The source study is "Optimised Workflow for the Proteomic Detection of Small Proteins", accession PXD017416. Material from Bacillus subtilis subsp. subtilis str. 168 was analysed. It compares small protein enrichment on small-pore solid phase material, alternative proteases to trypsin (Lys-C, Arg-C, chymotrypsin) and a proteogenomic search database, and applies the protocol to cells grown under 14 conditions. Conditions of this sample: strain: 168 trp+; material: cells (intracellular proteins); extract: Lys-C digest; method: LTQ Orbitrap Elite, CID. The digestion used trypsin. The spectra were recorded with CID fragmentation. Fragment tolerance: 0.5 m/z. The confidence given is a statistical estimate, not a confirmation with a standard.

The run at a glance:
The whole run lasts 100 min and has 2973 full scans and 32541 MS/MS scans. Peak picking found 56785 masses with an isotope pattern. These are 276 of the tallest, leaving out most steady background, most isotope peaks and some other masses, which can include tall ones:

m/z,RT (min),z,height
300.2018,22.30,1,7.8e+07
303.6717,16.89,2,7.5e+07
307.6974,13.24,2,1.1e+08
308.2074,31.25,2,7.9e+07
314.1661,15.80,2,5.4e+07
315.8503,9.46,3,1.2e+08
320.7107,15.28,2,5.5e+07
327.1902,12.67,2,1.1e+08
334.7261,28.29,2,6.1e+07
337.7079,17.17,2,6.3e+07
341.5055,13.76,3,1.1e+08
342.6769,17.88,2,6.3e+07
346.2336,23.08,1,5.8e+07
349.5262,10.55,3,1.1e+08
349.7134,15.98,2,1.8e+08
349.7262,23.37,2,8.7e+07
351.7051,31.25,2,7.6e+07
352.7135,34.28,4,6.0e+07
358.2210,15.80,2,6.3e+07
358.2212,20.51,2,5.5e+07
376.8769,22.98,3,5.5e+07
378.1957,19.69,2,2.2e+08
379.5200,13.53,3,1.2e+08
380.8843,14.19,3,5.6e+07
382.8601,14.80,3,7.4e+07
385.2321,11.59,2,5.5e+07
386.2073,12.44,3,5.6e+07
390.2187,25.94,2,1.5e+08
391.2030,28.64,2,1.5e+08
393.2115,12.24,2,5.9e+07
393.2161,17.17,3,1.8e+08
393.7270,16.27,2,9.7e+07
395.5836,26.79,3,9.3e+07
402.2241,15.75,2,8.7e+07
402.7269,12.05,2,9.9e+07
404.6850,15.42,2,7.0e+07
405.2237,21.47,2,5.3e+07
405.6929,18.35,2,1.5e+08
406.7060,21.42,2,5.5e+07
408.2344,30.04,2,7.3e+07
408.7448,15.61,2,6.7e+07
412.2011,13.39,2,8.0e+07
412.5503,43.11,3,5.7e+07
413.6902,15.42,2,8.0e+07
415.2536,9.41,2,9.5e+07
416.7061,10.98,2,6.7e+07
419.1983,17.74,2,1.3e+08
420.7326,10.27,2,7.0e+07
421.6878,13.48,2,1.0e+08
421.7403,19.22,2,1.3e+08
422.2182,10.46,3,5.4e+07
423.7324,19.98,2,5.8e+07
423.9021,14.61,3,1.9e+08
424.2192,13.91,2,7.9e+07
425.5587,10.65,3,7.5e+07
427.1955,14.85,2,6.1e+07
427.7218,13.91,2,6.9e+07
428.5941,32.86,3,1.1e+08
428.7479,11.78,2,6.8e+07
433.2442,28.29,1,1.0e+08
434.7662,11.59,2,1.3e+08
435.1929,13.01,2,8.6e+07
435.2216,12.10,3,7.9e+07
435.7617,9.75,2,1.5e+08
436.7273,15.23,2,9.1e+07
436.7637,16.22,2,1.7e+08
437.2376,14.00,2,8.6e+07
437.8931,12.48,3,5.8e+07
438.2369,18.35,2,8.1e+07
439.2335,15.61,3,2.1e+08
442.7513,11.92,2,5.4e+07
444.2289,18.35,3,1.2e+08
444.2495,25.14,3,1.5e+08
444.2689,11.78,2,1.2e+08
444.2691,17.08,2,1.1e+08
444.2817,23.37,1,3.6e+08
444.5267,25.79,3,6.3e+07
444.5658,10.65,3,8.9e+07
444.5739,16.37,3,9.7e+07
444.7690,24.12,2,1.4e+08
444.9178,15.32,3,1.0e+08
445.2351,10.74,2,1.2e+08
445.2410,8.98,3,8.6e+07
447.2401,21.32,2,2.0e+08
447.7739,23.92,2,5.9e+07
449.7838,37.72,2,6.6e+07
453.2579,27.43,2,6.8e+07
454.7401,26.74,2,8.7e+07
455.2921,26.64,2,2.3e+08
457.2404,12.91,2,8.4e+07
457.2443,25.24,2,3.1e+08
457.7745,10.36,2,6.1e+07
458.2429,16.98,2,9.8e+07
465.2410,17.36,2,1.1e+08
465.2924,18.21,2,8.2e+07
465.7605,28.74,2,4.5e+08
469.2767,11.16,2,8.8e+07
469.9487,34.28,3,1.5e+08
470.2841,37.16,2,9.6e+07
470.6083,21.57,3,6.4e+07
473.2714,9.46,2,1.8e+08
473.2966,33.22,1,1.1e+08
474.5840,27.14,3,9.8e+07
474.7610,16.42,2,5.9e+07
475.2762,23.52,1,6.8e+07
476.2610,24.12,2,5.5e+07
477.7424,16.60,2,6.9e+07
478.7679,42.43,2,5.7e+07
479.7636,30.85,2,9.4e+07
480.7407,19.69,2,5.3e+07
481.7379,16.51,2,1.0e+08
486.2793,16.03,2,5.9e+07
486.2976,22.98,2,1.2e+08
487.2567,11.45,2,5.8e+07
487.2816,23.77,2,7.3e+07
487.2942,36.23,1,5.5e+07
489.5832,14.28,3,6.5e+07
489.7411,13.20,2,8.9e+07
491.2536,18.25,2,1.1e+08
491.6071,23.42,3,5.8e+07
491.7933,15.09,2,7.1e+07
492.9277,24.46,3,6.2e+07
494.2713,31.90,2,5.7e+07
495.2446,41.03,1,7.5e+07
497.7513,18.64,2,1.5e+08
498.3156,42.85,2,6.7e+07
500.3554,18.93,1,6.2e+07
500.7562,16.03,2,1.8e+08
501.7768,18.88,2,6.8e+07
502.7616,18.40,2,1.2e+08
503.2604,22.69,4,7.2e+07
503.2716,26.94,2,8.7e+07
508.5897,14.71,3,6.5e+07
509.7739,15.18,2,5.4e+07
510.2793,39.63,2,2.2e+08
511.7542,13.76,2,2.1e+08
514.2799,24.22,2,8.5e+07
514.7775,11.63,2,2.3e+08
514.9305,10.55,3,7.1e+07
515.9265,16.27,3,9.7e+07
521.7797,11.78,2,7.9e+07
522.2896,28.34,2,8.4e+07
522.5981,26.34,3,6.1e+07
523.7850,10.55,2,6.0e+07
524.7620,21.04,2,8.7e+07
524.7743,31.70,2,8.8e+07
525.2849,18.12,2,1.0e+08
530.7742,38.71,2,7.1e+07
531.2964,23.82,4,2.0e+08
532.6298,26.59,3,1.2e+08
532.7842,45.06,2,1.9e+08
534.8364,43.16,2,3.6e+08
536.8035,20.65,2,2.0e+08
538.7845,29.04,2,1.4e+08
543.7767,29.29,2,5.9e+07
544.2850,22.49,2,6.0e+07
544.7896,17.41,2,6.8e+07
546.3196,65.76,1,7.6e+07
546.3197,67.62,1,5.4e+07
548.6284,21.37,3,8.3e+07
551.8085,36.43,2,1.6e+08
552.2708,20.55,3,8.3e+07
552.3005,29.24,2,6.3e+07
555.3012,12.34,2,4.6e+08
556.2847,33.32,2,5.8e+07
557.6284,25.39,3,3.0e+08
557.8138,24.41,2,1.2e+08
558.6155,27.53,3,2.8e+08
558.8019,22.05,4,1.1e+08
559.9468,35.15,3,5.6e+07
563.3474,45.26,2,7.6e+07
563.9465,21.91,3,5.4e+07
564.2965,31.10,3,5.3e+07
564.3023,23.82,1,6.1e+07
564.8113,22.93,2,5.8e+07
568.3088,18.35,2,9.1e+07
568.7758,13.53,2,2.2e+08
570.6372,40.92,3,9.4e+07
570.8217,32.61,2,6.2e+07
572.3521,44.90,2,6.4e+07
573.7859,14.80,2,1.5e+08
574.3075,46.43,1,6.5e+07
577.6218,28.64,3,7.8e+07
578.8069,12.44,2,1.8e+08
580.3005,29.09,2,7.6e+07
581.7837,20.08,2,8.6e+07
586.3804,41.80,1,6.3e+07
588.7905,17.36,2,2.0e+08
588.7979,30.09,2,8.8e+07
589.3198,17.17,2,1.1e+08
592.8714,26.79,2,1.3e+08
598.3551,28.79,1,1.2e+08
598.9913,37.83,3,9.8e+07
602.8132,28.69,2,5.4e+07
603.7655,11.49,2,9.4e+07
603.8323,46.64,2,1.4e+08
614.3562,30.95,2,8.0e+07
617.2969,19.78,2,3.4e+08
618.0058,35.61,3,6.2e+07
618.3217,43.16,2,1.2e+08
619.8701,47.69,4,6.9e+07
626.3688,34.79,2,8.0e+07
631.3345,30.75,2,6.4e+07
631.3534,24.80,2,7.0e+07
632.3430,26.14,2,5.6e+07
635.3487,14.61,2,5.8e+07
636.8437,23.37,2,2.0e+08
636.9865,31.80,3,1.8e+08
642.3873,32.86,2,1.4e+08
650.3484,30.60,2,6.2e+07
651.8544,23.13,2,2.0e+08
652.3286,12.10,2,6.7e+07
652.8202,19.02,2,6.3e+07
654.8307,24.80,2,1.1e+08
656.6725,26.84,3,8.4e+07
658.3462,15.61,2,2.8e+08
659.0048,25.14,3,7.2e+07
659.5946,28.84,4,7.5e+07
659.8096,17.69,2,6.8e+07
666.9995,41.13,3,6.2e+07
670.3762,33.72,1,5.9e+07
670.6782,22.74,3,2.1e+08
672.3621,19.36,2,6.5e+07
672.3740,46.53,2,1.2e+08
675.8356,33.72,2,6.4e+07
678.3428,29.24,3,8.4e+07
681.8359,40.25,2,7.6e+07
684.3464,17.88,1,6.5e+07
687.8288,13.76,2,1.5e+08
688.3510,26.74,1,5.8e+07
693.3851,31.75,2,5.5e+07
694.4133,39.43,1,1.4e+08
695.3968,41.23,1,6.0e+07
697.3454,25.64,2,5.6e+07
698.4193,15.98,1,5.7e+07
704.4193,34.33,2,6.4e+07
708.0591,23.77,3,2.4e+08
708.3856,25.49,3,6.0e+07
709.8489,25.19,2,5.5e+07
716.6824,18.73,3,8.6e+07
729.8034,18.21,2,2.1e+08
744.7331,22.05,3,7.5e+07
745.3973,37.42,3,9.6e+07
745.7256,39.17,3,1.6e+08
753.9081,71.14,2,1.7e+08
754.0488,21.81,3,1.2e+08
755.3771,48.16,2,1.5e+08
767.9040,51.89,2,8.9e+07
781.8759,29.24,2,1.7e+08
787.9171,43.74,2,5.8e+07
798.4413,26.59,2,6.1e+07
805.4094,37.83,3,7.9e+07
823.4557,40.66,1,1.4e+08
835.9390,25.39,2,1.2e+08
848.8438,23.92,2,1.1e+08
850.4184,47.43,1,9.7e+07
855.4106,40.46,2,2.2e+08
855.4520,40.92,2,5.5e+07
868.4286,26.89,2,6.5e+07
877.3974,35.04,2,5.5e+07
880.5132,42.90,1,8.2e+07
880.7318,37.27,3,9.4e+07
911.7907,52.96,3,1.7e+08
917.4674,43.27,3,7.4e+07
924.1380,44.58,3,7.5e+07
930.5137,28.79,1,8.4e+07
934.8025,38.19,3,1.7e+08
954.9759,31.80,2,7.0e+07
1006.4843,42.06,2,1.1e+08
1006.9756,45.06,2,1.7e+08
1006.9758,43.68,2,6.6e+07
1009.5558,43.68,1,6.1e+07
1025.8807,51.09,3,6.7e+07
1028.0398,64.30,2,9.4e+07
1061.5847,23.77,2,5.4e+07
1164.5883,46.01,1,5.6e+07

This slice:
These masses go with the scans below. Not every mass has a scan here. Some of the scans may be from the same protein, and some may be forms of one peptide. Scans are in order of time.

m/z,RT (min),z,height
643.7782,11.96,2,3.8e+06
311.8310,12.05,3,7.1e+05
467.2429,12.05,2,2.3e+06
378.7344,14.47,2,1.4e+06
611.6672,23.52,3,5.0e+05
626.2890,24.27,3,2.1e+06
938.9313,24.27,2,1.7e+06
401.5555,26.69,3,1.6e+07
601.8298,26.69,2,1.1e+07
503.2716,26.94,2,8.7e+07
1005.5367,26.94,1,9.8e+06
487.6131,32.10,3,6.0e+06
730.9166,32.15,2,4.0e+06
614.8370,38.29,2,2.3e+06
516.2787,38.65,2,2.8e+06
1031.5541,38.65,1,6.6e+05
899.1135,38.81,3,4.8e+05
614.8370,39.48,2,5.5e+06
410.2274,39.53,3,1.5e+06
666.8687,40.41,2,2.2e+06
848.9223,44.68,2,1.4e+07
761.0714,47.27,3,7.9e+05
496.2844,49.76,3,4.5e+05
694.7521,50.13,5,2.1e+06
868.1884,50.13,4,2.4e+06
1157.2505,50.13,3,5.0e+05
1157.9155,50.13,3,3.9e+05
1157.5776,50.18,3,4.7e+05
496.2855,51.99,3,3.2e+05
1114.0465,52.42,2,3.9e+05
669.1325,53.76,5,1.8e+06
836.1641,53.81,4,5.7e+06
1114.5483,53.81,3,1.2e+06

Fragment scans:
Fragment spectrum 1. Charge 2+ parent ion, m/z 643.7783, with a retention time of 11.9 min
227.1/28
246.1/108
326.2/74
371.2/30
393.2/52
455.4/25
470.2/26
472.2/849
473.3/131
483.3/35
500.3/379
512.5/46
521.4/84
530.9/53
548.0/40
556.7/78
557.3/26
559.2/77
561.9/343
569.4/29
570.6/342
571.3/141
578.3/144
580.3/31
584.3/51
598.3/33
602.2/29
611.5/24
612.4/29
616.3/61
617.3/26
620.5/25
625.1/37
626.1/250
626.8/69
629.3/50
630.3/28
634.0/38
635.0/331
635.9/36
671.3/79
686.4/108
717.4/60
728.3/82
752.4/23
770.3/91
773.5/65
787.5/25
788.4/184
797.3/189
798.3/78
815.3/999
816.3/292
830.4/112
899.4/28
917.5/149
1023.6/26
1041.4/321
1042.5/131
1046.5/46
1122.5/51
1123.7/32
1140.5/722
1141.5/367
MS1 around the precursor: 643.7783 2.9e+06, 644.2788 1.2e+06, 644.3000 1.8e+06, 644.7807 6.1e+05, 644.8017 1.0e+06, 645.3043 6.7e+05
Ion assignments: 246.1 (y2+), 472.2 (y4+), 473.3 (y4+ isotope), 521.4 (b10++), 559.2 (y5+), 598.3 (y6-H2O+), 616.3 (y6+), 617.3 (y6+ isotope), 635.0 (parent-H2O++), 671.3 (b6+), 717.4 (y7+), 728.3 (b7+), 797.3 (b8-H2O+), 798.3 (b8-H2O+ isotope), 815.3 (b8+), 816.3 (b8+ isotope), 1023.6 (b10-H2O+), 1041.4 (b10+), 1042.5 (b10+ isotope), 1122.5 (b11-H2O+), 1123.7 (b11-H2O+ isotope), 1140.5 (b11+), 1141.5 (b11+ isotope)
Best hit: THESDTGSPEVQ
Confidence: 99%

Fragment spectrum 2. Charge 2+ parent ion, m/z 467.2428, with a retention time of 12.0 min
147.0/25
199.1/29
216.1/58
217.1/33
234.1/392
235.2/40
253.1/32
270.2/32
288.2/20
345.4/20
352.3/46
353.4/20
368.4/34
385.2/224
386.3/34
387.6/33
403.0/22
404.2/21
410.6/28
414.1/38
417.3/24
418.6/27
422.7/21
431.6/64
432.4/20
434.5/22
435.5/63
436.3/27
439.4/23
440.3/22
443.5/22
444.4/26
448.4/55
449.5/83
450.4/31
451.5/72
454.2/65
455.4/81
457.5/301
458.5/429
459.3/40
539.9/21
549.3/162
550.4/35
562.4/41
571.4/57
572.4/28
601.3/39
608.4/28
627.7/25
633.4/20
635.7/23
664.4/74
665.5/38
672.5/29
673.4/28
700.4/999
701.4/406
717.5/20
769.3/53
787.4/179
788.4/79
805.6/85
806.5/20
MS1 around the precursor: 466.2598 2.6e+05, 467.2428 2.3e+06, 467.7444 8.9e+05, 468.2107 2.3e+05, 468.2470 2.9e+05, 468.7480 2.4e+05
Ion assignments: 216.1 (y2-H2O+), 234.1 (y2+), 253.1 (b2-NH3+), 270.2 (b2+), 385.2 (b3+), 386.3 (b3+ isotope), 458.5 (parent-H2O++), 549.3 (y4+), 550.4 (y4+ isotope), 571.4 (b4+), 572.4 (b4+ isotope), 700.4 (b5+), 701.4 (b5+ isotope), 787.4 (b6+), 788.4 (b6+ isotope)
Best hit: IRDWESK
Confidence: 99%

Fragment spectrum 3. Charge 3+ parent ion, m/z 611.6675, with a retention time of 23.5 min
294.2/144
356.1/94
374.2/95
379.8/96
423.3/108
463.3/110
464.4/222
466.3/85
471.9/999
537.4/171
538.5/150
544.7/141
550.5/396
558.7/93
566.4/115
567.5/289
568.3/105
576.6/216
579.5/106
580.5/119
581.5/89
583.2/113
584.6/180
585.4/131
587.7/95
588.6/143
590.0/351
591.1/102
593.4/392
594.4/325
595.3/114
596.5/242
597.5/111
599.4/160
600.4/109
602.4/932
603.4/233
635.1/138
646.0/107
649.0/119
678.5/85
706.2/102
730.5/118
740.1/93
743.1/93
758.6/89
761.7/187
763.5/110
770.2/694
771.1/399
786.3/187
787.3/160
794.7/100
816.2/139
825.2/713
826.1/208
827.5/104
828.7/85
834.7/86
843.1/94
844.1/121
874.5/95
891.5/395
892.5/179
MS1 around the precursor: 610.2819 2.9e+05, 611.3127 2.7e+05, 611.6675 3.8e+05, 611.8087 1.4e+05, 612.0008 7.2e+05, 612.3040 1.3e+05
Ion assignments: 294.2 (y2+), 423.3 (y3+), 471.9 (b8++), 537.4 (y4+), 550.5 (y13+++), 646.0 (y10++), 649.0 (b11++), 706.2 (b12++), 763.5 (y6+), 770.2 (b13++), 825.2 (y13++), 827.5 (b7+), 844.1 (b14++), 891.5 (y7+), 892.5 (y7+ isotope)
Best hit: AITQERKN(deam)QLINEFK
Confidence: 75%
Not ruled out: AITQERKNQ(deam)LINEFK, 15%

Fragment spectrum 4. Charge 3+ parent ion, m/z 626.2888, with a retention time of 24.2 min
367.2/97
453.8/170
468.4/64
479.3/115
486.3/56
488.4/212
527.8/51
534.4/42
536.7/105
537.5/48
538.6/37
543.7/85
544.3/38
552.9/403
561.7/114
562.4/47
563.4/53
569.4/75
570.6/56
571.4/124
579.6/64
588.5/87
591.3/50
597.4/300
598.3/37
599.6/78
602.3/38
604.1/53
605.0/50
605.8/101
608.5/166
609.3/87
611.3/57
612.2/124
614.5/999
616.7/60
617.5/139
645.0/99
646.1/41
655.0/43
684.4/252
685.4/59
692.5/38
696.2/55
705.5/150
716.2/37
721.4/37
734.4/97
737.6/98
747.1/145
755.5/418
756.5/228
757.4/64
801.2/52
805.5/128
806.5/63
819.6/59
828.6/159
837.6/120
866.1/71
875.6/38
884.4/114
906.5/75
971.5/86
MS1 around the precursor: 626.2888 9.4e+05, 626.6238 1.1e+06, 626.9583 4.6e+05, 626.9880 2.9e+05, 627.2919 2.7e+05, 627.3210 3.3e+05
Ion assignments: 367.2 (y3+), 453.8 (b8++), 468.4 (y4+), 486.3 (y9++), 488.4 (b9-H2O++), 536.7 (y10++), 552.9 (b10-H2O++), 561.7 (b10++), 569.4 (y5+), 571.4 (b5+), 588.5 (b11-H2O++), 597.4 (b11++), 645.0 (y12-H2O++), 684.4 (y6+), 685.4 (y6+ isotope), 705.5 (b13++), 734.4 (b6+), 747.1 (b14-H2O++), 755.5 (y7+), 756.5 (y7+ isotope), 805.5 (b7+), 806.5 (b7+ isotope), 828.6 (b15-H2O++), 837.6 (b15++), 884.4 (y8+), 906.5 (b8+), 971.5 (y9+)
Best hit: RADIDYATSEADTTYGK
Confidence: 99%

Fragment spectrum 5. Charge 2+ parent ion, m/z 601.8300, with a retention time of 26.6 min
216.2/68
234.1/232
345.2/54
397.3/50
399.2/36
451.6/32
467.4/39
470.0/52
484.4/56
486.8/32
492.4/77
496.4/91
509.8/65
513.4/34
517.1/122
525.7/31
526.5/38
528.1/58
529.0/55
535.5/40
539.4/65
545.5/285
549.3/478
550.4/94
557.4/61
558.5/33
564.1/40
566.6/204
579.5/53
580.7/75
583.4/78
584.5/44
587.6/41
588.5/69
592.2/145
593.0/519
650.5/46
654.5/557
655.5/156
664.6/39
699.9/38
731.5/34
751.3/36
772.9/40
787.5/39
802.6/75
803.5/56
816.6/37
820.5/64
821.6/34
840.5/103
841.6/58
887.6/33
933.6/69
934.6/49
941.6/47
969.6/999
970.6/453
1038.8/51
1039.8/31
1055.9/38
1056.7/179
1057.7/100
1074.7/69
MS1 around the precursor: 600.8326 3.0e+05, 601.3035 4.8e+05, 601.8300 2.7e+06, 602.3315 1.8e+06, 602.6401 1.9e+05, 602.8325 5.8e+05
Against scan 2, this peptide measures about 269.17 Da heavier. Shared peaks include scan 2's y2+ and y4+. Moved by the same mass: scan 2's b2+ to 539.4 (b5+ here), b3+ to 654.5 (b6+ here), b4+ to 840.5 (b7+ here), b5+ to 969.6 (b8+ here), b6+ to 1056.7 (b9+ here).
Ion assignments: 216.2 (y2-H2O+), 234.1 (y2+), 345.2 (y3-H2O+), 517.1 (y8++), 539.4 (b5+), 545.5 (y9++), 549.3 (y4+), 550.4 (y4+ isotope), 593.0 (parent-H2O++), 654.5 (b6+), 655.5 (b6+ isotope), 820.5 (y6+), 821.6 (y6+ isotope), 840.5 (b7+), 841.6 (b7+ isotope), 933.6 (y7+), 934.6 (y7+ isotope), 941.6 (a8+), 969.6 (b8+), 970.6 (b8+ isotope), 1056.7 (b9+), 1057.7 (b9+ isotope)
Best hit: IGVIRDWESK
Confidence: 99%

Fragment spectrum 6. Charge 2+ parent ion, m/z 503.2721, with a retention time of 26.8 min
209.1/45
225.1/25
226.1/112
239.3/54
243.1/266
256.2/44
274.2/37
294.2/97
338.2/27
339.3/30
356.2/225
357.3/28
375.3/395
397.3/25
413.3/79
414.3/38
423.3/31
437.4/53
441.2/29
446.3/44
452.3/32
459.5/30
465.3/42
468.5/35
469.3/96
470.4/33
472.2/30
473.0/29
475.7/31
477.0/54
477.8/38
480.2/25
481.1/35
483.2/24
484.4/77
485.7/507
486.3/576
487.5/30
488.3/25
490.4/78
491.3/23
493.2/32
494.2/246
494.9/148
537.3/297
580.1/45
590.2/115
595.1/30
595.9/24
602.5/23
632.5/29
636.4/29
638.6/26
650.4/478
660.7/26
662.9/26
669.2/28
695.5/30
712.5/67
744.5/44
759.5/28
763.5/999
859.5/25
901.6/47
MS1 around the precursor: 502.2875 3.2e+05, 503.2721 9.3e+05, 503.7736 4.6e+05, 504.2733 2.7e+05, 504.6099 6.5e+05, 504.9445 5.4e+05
Ion assignments: 226.1 (b2-NH3+), 243.1 (b2+), 294.2 (y2+), 338.2 (b3-H2O+), 339.3 (b3-NH3+), 356.2 (b3+), 357.3 (b3+ isotope), 423.3 (y3+), 452.3 (b4-NH3+), 469.3 (b4+), 470.4 (b4+ isotope), 494.2 (parent-H2O++), 537.3 (y4+), 632.5 (y5-H2O+), 650.4 (y5+), 712.5 (b6+), 763.5 (y6+), 859.5 (b7+)
Best hit: NQLINEFK
Confidence: 99%

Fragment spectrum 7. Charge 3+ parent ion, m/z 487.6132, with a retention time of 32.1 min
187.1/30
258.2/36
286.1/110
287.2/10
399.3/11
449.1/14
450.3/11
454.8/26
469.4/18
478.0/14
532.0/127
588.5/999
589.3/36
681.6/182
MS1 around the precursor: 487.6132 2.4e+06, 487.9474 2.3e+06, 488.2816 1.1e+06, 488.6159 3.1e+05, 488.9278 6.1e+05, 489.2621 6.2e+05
Ion assignments: 258.2 (a2+), 286.1 (b2+), 399.3 (b3+), 454.8 (y11+++), 532.0 (y9++), 588.5 (y10++), 681.6 (y11++)
Best hit: VWIYRGEVLPTK
Confidence: 90%

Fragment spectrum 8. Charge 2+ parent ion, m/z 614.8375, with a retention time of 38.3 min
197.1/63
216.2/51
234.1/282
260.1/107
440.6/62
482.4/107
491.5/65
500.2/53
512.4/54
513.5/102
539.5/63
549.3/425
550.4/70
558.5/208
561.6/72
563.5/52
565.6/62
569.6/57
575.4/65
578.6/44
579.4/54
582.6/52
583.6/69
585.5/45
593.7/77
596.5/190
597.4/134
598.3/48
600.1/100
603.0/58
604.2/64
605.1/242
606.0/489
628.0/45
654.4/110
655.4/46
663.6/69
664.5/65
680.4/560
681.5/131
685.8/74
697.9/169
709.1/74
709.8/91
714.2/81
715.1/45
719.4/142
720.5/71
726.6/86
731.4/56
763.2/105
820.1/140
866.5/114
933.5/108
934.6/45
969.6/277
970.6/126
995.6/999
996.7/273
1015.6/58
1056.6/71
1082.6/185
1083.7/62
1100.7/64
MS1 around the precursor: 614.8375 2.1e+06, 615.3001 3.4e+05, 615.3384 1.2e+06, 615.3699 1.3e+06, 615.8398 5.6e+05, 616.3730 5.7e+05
Against scan 5, this peptide measures about 26.01 Da heavier. Recurring here: that scan's y2+, y4+ and y7+. Moved by the same mass: scan 5's b6+ to 680.4, b7+ to 866.5, b8+ to 995.6, b9+ to 1082.6.
Ion assignments: 197.1 (b2+), 216.2 (y2-H2O+), 234.1 (y2+), 549.3 (y4+), 550.4 (y4+ isotope), 606.0 (parent-H2O++), 680.4 (b6+), 681.5 (b6+ isotope), 866.5 (b7+), 933.5 (y7+), 934.6 (y7+ isotope), 995.6 (b8+), 996.7 (b8+ isotope), 1015.6 (y8-NH3+), 1082.6 (b9+), 1083.7 (b9+ isotope)
Best hit: (+26)-IGVIRDWESK
Confidence: 60%

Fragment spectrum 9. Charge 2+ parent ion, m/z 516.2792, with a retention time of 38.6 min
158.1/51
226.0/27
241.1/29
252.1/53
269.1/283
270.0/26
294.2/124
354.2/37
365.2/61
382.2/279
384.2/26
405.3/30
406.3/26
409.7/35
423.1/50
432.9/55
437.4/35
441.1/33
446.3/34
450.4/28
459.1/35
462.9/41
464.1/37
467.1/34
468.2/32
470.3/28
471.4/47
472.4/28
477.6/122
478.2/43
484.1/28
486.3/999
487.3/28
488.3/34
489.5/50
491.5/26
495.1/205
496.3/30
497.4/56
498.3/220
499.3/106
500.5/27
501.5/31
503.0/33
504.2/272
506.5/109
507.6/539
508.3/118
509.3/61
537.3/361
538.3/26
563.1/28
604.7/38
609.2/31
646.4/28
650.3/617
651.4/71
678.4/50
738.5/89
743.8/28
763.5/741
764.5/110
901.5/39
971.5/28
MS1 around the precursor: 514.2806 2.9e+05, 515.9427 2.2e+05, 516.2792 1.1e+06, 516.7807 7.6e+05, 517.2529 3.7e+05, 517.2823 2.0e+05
Compared with scan 6, the neutral mass is about 26.01 Da heavier. Recurring here: scan 6's y2+, y3+, y4+, y5+ and y6+. Moved by the same mass: that scan's b2+ to 269.1, b3+ to 382.2, b6+ to 738.5.
Ion assignments: 241.1 (a2+), 252.1 (b2-NH3+), 269.1 (b2+), 294.2 (y2+), 354.2 (a3+), 365.2 (b3-NH3+), 382.2 (b3+), 405.3 (y3-H2O+), 423.1 (y3+), 446.3 (y7++), 478.2 (b4-NH3+), 507.6 (parent-H2O++), 508.3 (parent-NH3++), 537.3 (y4+), 538.3 (y4+ isotope), 650.3 (y5+), 651.4 (y5+ isotope), 738.5 (b6+), 763.5 (y6+), 764.5 (y6+ isotope)
Best hit: (+26)-NQLINEFK
Confidence: 85%

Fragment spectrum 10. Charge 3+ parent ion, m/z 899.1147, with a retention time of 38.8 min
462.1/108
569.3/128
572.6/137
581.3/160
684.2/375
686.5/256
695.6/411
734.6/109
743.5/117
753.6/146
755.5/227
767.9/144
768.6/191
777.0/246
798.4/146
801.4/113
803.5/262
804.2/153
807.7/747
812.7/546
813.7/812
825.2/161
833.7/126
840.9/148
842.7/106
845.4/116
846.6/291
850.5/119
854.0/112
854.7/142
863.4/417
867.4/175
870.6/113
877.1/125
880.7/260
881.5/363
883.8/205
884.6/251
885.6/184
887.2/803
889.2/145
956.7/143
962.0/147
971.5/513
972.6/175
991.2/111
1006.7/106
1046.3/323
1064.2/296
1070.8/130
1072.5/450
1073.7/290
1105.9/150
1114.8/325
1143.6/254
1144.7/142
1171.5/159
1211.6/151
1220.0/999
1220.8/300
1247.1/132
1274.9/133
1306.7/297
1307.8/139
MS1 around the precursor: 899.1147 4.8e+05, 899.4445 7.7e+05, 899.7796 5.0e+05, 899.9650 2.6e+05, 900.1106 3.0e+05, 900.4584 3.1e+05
Compared with scan 4, the neutral mass is about 818.48 Da heavier. Recurring here: scan 4's y5+, y6+, y7+, y8+ and y9+. Shifted by that mass, divided by the ion's charge: scan 4's b8++ to 863.4 (b16++ here), b11++ to 1006.7 (b19++ here).
Ion assignments: 569.3 (y5+), 572.6 (y11++ or b11-H2O++), 684.2 (y6+), 695.6 (b13++), 755.5 (y7+), 767.9 (y14++ or b14-H2O++), 777.0 (b14++), 812.7 (b15++), 813.7 (y22+++), 863.4 (b16++), 867.4 (y8-NH3+), 884.6 (y8+), 885.6 (y8+ isotope), 971.5 (y9+), 972.6 (y9+ isotope), 1006.7 (b19++), 1046.3 (y19++), 1064.2 (b20++), 1072.5 (y10+), 1073.7 (y10+ isotope), 1114.8 (y20++ or b21++), 1143.6 (y11+), 1144.7 (y11+ isotope), 1171.5 (y21++), 1220.0 (y22++), 1274.9 (b12+), 1306.7 (y12+), 1307.8 (y12+ isotope)
Best hit: GTVPLHTLRADIDYATSEADTTYGK
Confidence: 99%

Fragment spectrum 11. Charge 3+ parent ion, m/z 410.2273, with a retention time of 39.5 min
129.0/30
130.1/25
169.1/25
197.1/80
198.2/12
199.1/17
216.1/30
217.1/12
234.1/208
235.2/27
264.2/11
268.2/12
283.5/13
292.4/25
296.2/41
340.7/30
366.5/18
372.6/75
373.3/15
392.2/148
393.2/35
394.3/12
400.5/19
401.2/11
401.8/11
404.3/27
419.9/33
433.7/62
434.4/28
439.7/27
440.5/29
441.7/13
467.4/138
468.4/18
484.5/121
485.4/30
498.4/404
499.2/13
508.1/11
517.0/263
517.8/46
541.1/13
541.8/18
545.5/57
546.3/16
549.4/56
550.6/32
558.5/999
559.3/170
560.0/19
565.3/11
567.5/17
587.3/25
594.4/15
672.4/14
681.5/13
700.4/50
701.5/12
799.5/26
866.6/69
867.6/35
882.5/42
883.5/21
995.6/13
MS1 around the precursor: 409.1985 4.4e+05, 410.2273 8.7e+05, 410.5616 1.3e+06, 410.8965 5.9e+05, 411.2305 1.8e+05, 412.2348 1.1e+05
Compared with scan 5, the neutral mass is about 26.01 Da heavier. Shared peaks include scan 5's y2+, y4+, y8++ and y9++. Moved by the same mass: that scan's b7+ to 866.6.
Ion assignments: 169.1 (a2+), 197.1 (b2+), 216.1 (y2-H2O+), 234.1 (y2+), 296.2 (b3+), 340.7 (b6++), 392.2 (b4-NH3+), 393.2 (b4-NH3+ isotope), 433.7 (b7++), 467.4 (y7++), 498.4 (b8++), 517.0 (y8++), 545.5 (y9++), 549.4 (y4+), 866.6 (b7+), 867.6 (b7+ isotope)
Best hit: (+26)-IGVIRDWESK
Confidence: 85%

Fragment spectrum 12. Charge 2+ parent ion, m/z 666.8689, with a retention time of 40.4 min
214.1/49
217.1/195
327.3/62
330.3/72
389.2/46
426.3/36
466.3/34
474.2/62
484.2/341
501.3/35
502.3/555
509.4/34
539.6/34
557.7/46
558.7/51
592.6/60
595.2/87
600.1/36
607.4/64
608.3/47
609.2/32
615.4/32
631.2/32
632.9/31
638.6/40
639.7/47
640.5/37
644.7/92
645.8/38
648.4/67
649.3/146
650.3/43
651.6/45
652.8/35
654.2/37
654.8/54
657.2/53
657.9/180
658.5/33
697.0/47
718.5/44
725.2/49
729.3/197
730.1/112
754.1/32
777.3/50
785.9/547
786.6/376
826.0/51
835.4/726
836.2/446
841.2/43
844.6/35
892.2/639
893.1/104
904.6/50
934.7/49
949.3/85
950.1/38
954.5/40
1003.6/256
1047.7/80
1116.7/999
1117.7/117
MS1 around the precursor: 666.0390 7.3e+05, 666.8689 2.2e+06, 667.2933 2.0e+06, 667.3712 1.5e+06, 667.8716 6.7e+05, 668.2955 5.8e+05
Ion assignments: 217.1 (y2+), 330.3 (y3+), 502.3 (b8++), 615.4 (y6+), 657.9 (parent-H2O++), 718.5 (b5+), 904.6 (b7+), 934.7 (y8+), 1003.6 (b8+), 1047.7 (y9+), 1116.7 (b9+), 1117.7 (b9+ isotope)
Best hit: VWIYRGEVLPT
Confidence: 99%

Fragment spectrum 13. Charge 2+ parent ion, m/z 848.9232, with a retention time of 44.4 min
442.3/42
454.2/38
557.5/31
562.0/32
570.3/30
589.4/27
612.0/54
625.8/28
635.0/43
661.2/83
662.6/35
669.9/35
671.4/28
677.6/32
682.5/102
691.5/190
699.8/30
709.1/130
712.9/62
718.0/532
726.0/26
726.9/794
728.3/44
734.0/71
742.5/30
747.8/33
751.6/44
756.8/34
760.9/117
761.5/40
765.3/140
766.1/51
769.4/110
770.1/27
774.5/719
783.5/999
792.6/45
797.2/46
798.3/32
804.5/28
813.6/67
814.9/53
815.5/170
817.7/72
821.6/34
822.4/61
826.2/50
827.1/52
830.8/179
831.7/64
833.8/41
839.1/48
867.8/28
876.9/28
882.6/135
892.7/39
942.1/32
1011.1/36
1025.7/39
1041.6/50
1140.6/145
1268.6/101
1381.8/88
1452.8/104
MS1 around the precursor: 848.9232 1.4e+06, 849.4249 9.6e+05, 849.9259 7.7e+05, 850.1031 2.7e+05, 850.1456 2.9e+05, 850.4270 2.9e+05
Relative to scan 1, this peptide measures about 410.29 Da heavier. Shared peaks include scan 1's b6+, b7+, b8+, b10+ and b11+. Moved by the same mass, divided by the ion's charge: that scan's b10++ to 726.9 (b14++ here), y4+ to 882.6 (y8+ here).
Ion assignments: 557.5 (y5+), 570.3 (b5+), 671.4 (b6+), 682.5 (b13-H2O++), 691.5 (b13++), 718.0 (b14-H2O++), 726.9 (b14++), 728.3 (b7+), 774.5 (b15-H2O++), 783.5 (b15++), 815.5 (b8+), 882.6 (y8+), 1041.6 (b10+), 1140.6 (b11+), 1268.6 (b12+), 1381.8 (b13+), 1452.8 (b14+)
Best hit: THESDTGSPEVQIAIL
Confidence: 99%

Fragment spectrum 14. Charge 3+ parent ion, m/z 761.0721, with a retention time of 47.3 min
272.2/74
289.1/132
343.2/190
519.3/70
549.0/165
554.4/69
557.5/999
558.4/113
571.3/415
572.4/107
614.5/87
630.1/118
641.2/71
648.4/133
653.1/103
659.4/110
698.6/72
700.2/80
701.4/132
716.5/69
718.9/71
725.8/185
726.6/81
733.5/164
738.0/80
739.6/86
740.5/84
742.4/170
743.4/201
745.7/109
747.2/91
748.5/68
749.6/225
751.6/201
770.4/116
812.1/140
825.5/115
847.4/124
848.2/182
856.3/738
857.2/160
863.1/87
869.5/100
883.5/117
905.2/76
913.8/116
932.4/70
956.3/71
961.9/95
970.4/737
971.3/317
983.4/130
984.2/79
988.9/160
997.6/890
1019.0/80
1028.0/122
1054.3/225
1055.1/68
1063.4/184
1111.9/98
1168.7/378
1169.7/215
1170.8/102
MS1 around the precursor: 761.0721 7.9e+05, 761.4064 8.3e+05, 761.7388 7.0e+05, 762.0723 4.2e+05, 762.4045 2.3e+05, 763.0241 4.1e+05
Ion assignments: 272.2 (y2-NH3+), 289.1 (y2+), 343.2 (b3+), 554.4 (b5-NH3+), 557.5 (y9++), 571.3 (b5+), 572.4 (b5+ isotope), 659.4 (y5+), 698.6 (b13++), 700.2 (y12++), 742.4 (a7+), 770.4 (b7+), 812.1 (b15++), 856.3 (y15++), 869.5 (y7-NH3+), 883.5 (b8+), 913.8 (y16++), 932.4 (b17++), 970.4 (y17++), 1028.0 (y18++), 1054.3 (b19++ or y19-H2O++), 1063.4 (y19++), 1168.7 (b11+), 1169.7 (b11+ isotope)
Best hit: RADLDAQLVADNIARQLENR
Confidence: 99%

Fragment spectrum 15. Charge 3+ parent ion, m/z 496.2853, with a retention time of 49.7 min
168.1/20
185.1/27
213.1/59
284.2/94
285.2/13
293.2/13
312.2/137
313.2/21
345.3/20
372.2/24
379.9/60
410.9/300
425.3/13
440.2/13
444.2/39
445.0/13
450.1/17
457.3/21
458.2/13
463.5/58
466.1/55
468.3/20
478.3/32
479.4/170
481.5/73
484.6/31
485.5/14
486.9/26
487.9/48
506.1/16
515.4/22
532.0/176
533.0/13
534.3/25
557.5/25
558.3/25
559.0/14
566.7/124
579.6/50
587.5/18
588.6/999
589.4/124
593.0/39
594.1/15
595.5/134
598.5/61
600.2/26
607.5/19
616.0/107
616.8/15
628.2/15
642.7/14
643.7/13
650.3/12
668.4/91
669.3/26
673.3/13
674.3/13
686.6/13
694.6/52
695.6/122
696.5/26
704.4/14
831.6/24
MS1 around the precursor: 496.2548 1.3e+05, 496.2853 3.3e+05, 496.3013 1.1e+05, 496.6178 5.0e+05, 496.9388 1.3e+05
Relative to scan 7, the neutral mass is about 26.02 Da heavier. The peaks in common include scan 7's y9++ and y10++. Moved by the same mass: that scan's b2+ to 312.2.
Ion assignments: 284.2 (a2+), 312.2 (b2+), 372.2 (y7++), 515.4 (b8++), 532.0 (y9++), 557.5 (y5+), 588.6 (y10++), 668.4 (y6-H2O+), 669.3 (y6-H2O+ isotope)
Best hit: (+26)-VWIYRGEVLPTK
Confidence: 80%

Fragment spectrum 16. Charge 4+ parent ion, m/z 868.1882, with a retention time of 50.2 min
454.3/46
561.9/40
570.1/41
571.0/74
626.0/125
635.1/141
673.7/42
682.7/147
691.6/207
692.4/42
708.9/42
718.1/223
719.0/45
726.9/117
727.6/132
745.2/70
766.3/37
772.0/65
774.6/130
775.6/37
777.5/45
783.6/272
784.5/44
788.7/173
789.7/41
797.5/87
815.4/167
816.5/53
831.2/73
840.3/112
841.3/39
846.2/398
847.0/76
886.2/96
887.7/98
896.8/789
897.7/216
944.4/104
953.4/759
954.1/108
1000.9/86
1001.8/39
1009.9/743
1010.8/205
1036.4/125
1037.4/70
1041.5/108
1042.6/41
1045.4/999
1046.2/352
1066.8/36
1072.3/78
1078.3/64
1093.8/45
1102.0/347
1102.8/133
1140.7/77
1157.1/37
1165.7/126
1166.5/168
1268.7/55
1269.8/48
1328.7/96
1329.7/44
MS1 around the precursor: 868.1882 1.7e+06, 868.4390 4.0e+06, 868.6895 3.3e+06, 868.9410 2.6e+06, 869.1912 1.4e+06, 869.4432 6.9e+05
Relative to scan 13, this peptide measures about 1772.89 Da heavier. Shared peaks include scan 13's b5+, b8+, b10+, b12+, b14++ and b15++.
Ion assignments: 570.1 (b5+), 635.1 (b12++), 726.9 (b14++), 783.6 (b15++), 788.7 (y13++), 815.4 (b8+), 816.5 (b8+ isotope), 840.3 (b16++), 846.2 (y14++), 886.2 (y23+++), 896.8 (y15++), 953.4 (y16++), 1009.9 (y17++), 1041.5 (b10+), 1042.6 (b10+ isotope), 1045.4 (y18++), 1102.0 (y19++), 1165.7 (y20++), 1268.7 (b12+), 1269.8 (b12+ isotope), 1328.7 (y23++)
Best hit: THESDTGSPEVQIAILTDSINNLNEHLRTHK
Confidence: 90%

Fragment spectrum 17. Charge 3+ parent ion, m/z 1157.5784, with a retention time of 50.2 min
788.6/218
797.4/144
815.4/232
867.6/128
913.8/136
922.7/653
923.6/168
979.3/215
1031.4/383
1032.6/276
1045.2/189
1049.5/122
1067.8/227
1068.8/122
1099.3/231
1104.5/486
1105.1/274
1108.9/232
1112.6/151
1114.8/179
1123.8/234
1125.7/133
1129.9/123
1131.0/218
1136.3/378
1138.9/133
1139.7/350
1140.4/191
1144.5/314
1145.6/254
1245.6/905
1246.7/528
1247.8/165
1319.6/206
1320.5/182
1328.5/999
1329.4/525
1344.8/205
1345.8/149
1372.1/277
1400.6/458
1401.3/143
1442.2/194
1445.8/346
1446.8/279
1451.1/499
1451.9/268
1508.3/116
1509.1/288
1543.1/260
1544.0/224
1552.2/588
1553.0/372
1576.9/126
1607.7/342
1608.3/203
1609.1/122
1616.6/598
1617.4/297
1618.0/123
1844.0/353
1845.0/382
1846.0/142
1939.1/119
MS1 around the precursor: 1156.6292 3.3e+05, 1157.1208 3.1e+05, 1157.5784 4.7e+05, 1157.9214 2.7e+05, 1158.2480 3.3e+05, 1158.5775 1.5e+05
Ion assignments: 797.4 (b8-H2O+), 815.4 (b8+), 1105.1 (b21++), 1140.4 (b11+), 1328.5 (y23++), 1372.1 (y24++), 1451.1 (y26++), 1509.1 (y27++), 1552.2 (y28++), 1576.9 (y13+), 1616.6 (y29++)
Best hit: THESDTGSPEVQIAILTDSINN(deam)LNEHLRTHK
Confidence: 30%
Not ruled out: THESDTGSPEVQIAILTDSINNLN(deam)EHLRTHK, 30%; THESDTGSPEVQIAILTDSIN(deam)NLNEHLRTHK, 10%; THESDTGSPEVQ(deam)IAILTDSINNLNEHLRTHK, 10%

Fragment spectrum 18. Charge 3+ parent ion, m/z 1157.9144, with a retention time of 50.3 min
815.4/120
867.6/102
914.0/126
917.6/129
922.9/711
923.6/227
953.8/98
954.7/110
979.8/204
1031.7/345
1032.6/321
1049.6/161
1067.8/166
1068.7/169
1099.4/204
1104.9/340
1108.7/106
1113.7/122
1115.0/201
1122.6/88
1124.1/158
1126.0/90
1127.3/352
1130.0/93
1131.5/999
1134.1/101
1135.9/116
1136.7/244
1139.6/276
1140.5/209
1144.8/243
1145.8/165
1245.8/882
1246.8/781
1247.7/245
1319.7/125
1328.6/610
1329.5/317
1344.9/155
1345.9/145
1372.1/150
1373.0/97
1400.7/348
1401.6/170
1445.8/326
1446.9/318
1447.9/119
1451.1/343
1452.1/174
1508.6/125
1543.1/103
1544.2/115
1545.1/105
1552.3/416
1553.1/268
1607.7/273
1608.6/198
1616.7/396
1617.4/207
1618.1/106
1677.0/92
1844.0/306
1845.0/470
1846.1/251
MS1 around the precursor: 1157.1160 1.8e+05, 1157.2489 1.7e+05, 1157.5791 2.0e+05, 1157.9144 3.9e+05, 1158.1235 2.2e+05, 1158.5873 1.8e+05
Ion assignments: 815.4 (b8+), 953.8 (y16++), 1104.9 (b21++), 1122.6 (b11-H2O+), 1124.1 (y30+++), 1328.6 (y23++), 1372.1 (y24++), 1400.7 (y25++), 1451.1 (y26++), 1508.6 (y27++), 1552.3 (y28++), 1616.7 (y29++)
Best hit: THESDTGSPEVQIAILTDSINNLN(deam)EHLRTHK isolated at M+1
Confidence: 40%
Not ruled out: THESDTGSPEVQIAILTDSINN(deam)LNEHLRTHK isolated at M+1, 30%; THESDTGSPEVQIAILTDSIN(deam)NLNEHLRTHK isolated at M+1, 15%

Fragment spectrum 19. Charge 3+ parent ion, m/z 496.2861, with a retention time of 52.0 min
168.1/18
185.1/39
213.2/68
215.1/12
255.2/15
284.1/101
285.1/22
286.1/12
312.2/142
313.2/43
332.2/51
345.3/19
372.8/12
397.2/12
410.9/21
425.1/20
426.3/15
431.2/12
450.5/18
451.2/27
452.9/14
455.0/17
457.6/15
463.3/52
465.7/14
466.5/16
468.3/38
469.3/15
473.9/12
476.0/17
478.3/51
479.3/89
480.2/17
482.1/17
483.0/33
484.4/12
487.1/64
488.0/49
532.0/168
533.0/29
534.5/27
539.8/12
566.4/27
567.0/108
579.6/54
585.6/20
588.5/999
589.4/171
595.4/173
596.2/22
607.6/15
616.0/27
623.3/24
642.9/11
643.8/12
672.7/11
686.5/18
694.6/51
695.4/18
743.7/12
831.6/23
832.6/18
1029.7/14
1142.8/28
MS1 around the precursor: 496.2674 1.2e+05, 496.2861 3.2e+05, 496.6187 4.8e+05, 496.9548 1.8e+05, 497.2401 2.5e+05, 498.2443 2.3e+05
Relative to scan 7, the neutral mass is about 26.02 Da heavier. Recurring here: scan 7's y9++. Moved by the same mass: that scan's b2+ to 312.2, b3+ to 425.1.
Ion assignments: 284.1 (a2+), 312.2 (b2+), 425.1 (b3+), 532.0 (y9++), 579.6 (y10-H2O++), 588.5 (y10++ or b4+), 1142.8 (b9+)
Best hit: (+26)-VWIYRGEVLPTK
Confidence: 75%

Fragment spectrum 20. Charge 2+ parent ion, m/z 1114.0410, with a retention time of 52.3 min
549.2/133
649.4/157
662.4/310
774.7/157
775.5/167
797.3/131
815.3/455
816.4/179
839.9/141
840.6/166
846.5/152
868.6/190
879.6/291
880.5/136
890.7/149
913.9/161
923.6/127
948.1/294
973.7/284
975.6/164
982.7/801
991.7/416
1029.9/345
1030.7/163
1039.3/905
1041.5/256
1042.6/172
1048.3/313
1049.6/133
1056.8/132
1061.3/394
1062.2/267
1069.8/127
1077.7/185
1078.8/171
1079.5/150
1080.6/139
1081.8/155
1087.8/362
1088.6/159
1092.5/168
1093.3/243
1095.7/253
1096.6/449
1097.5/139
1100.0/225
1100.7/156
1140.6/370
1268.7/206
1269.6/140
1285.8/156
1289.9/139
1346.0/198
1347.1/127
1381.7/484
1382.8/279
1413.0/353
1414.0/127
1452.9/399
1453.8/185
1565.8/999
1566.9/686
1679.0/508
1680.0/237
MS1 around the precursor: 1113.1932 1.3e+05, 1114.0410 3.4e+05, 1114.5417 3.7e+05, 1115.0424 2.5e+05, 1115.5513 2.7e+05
Against scan 13, this peptide measures about 530.24 Da heavier. The peaks in common include scan 13's b8+, b10+, b11+, b12+, b13+ and b14+. Moved by the same mass, divided by the ion's charge: that scan's b14++ to 991.7 (b19++ here), b15++ to 1048.3 (b20++ here), y5+ to 1087.8 (y10+ here), y8+ to 1413.0 (y13+ here).
Ion assignments: 549.2 (y5+), 662.4 (y6+), 775.5 (y7+), 797.3 (b8-H2O+), 815.3 (b8+), 816.4 (b8+ isotope), 846.5 (y8+), 890.7 (b17++), 991.7 (b19++), 1041.5 (b10+), 1042.6 (b10+ isotope), 1048.3 (b20++), 1087.8 (y10+), 1088.6 (y10+ isotope), 1140.6 (b11+), 1268.7 (b12+), 1269.6 (b12+ isotope), 1381.7 (b13+), 1382.8 (b13+ isotope), 1413.0 (y13+), 1414.0 (y13+ isotope), 1452.9 (b14+), 1453.8 (b14+ isotope), 1565.8 (b15+), 1566.9 (b15+ isotope), 1679.0 (b16+), 1680.0 (b16+ isotope)
Best hit: THESDTGSPEVQIAILTDSIN
Confidence: 99%

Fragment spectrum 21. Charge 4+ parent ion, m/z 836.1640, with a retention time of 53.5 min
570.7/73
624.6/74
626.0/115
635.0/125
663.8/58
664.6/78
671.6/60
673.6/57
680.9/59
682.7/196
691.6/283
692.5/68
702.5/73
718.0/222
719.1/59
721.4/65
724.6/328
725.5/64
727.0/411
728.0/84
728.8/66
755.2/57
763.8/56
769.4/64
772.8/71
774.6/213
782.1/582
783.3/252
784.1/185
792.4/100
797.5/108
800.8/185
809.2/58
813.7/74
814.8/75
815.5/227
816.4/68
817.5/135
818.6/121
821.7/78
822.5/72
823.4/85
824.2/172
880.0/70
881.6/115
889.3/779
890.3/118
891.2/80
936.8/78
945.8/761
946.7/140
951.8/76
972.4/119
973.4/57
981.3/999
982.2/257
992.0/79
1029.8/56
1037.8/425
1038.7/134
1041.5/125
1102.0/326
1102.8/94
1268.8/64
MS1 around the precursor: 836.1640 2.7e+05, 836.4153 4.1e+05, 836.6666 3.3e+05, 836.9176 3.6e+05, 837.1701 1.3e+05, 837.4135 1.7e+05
Compared with scan 16, this peptide measures about 128.10 Da lighter. Recurring here: that scan's b8+, b10+, b12++ and b14++. Shifted by that mass, divided by the ion's charge: scan 16's y13++ to 724.6 (y12++ here), y14++ to 782.1 (y13++ here), y16++ to 889.3 (y15++ here), y17++ to 945.8 (y16++ here), y18++ to 981.3 (y17++ here).
Ion assignments: 635.0 (b12++), 691.6 (b13++), 724.6 (y12++), 727.0 (b14++), 782.1 (y13++), 792.4 (y6+), 797.5 (b8-H2O+), 815.5 (b8+), 816.4 (b8+ isotope), 881.6 (b17-H2O++), 889.3 (y15++), 945.8 (y16++), 981.3 (y17++), 1037.8 (y18++), 1041.5 (b10+), 1102.0 (y19++)
Best hit: THESDTGSPEVQIAILTDSINNLNEHLRTH
Confidence: 99%

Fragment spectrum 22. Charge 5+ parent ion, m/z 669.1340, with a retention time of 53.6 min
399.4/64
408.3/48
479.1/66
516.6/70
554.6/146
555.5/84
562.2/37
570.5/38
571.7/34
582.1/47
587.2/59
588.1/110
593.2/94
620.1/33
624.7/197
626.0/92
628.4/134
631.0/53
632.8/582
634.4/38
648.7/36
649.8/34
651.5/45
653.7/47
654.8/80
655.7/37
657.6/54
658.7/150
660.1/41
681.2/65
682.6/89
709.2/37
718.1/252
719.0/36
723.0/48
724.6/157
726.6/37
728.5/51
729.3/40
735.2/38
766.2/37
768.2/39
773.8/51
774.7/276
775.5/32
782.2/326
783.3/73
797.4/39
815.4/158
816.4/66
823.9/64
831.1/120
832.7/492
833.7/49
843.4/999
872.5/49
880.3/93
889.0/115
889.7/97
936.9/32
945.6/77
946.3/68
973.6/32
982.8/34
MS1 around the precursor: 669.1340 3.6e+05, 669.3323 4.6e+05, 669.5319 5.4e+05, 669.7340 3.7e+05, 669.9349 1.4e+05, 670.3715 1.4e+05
Same neutral mass as scan 21, in a different charge state and at about the same time. Shared peaks include that scan's b8+, y12++, y13++, y15++ and y16++.
Ion assignments: 593.2 (y15+++), 724.6 (y12++), 782.2 (y13++), 815.4 (b8+), 816.4 (b8+ isotope), 831.1 (b16-H2O++), 832.7 (y14++), 843.4 (y22+++), 889.0 (y15++), 945.6 (y16++)
Best hit: THESDTGSPEVQIAILTDSINNLNEHLRTH
Confidence: 90%

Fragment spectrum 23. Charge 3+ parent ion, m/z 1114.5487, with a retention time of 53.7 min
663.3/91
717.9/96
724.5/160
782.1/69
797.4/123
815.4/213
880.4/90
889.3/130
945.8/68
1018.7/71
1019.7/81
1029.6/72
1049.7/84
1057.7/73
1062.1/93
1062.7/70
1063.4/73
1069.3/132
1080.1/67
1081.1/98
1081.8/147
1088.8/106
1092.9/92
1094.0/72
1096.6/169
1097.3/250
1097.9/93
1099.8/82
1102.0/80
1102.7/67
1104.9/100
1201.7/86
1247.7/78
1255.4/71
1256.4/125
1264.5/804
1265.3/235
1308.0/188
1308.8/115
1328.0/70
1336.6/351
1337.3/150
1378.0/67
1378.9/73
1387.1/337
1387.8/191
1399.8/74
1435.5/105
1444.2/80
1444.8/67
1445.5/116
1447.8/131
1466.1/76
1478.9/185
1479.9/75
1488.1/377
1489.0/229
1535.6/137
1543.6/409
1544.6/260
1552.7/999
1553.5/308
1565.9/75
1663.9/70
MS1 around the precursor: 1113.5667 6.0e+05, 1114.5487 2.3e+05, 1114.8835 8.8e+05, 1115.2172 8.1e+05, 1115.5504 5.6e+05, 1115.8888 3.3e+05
Same neutral mass as scan 21, at another charge and at about the same time. Recurring here: scan 21's b8+, y12++, y13++, y16++ and y19++.
Ion assignments: 663.3 (y5+), 724.5 (y12++), 782.1 (y13++), 797.4 (b8-H2O+), 815.4 (b8+), 889.3 (y15++ or y7-NH3+), 945.8 (y16++), 1019.7 (y8+), 1081.1 (y29+++), 1102.0 (y19++), 1104.9 (b21++), 1247.7 (y10+), 1264.5 (y22++), 1308.0 (y23++), 1336.6 (y24++), 1387.1 (y25++), 1399.8 (b26-H2O++), 1435.5 (b14-NH3+ or y26-H2O++), 1444.2 (y26++), 1447.8 (y12+), 1478.9 (y27-H2O++), 1488.1 (y27++), 1543.6 (b28++), 1552.7 (y28++), 1565.9 (b15+), 1663.9 (y14+)
Best hit: THESDTGSPEVQIAILTDSINNLNEHLRTH
Confidence: 99%

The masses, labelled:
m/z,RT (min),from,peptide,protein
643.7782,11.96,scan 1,THESDTGSPEVQ,rpsO
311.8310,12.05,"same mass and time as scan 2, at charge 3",IRDWESK,rpsC
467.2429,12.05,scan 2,IRDWESK,rpsC
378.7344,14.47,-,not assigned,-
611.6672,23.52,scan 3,AITQERKN(deam)QLINEFK (site uncertain),rpsO
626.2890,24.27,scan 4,RADIDYATSEADTTYGK,rpsC
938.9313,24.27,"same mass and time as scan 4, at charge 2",RADIDYATSEADTTYGK,rpsC
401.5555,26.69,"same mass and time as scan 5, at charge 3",IGVIRDWESK,rpsC
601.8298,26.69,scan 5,IGVIRDWESK,rpsC
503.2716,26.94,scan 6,NQLINEFK,rpsO
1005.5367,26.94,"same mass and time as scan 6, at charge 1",NQLINEFK,rpsO
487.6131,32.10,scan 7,VWIYRGEVLPTK,rpsC
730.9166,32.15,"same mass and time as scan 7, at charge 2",VWIYRGEVLPTK,rpsC
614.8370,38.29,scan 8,(+26)-IGVIRDWESK (uncertain),"rpsC, if the peptide is right"
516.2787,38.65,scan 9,(+26)-NQLINEFK,rpsO
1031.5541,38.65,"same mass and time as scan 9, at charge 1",(+26)-NQLINEFK,rpsO
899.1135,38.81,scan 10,GTVPLHTLRADIDYATSEADTTYGK,rpsC
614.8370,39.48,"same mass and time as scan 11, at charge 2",(+26)-IGVIRDWESK,rpsC
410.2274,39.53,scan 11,(+26)-IGVIRDWESK,rpsC
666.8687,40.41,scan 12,VWIYRGEVLPT,rpsC
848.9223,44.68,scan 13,THESDTGSPEVQIAIL,rpsO
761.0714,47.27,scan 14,RADLDAQLVADNIARQLENR,rpsC
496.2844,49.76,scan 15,(+26)-VWIYRGEVLPTK (uncertain),"rpsC, if the peptide is right"
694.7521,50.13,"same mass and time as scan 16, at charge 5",THESDTGSPEVQIAILTDSINNLNEHLRTHK,rpsO
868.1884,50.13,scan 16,THESDTGSPEVQIAILTDSINNLNEHLRTHK,rpsO
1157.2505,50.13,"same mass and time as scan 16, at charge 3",THESDTGSPEVQIAILTDSINNLNEHLRTHK,rpsO
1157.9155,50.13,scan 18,THESDTGSPEVQIAILTDSINNLN(deam)EHLRTHK isolated at M+1 (uncertain),rpsO
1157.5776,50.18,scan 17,THESDTGSPEVQIAILTDSINN(deam)LNEHLRTHK (only a guess),"rpsO, if the peptide is right"
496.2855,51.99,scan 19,(+26)-VWIYRGEVLPTK (uncertain),"rpsC, if the peptide is right"
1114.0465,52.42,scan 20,THESDTGSPEVQIAILTDSIN,rpsO
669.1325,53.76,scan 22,THESDTGSPEVQIAILTDSINNLNEHLRTH,rpsO
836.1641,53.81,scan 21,THESDTGSPEVQIAILTDSINNLNEHLRTH,rpsO
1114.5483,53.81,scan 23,THESDTGSPEVQIAILTDSINNLNEHLRTH,rpsO

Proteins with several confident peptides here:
- Scans 1, 3, 6, 9, 13, 16, 18, 20, 21, 22 and 23: 7 peptides of Small ribosomal subunit protein uS15 (rpsO, P21473). These scans cover residues 2-47 of its 89 residues. Scan 17 may belong here too.
- Scans 2, 4, 5, 7, 10, 11, 12 and 14: 7 peptides of Small ribosomal subunit protein uS3 (rpsC, P21465). These scans cover residues 12-21, 107-126, 170-194 and 199-210 of its 218 residues. Scans 8, 15 and 19 may belong here too.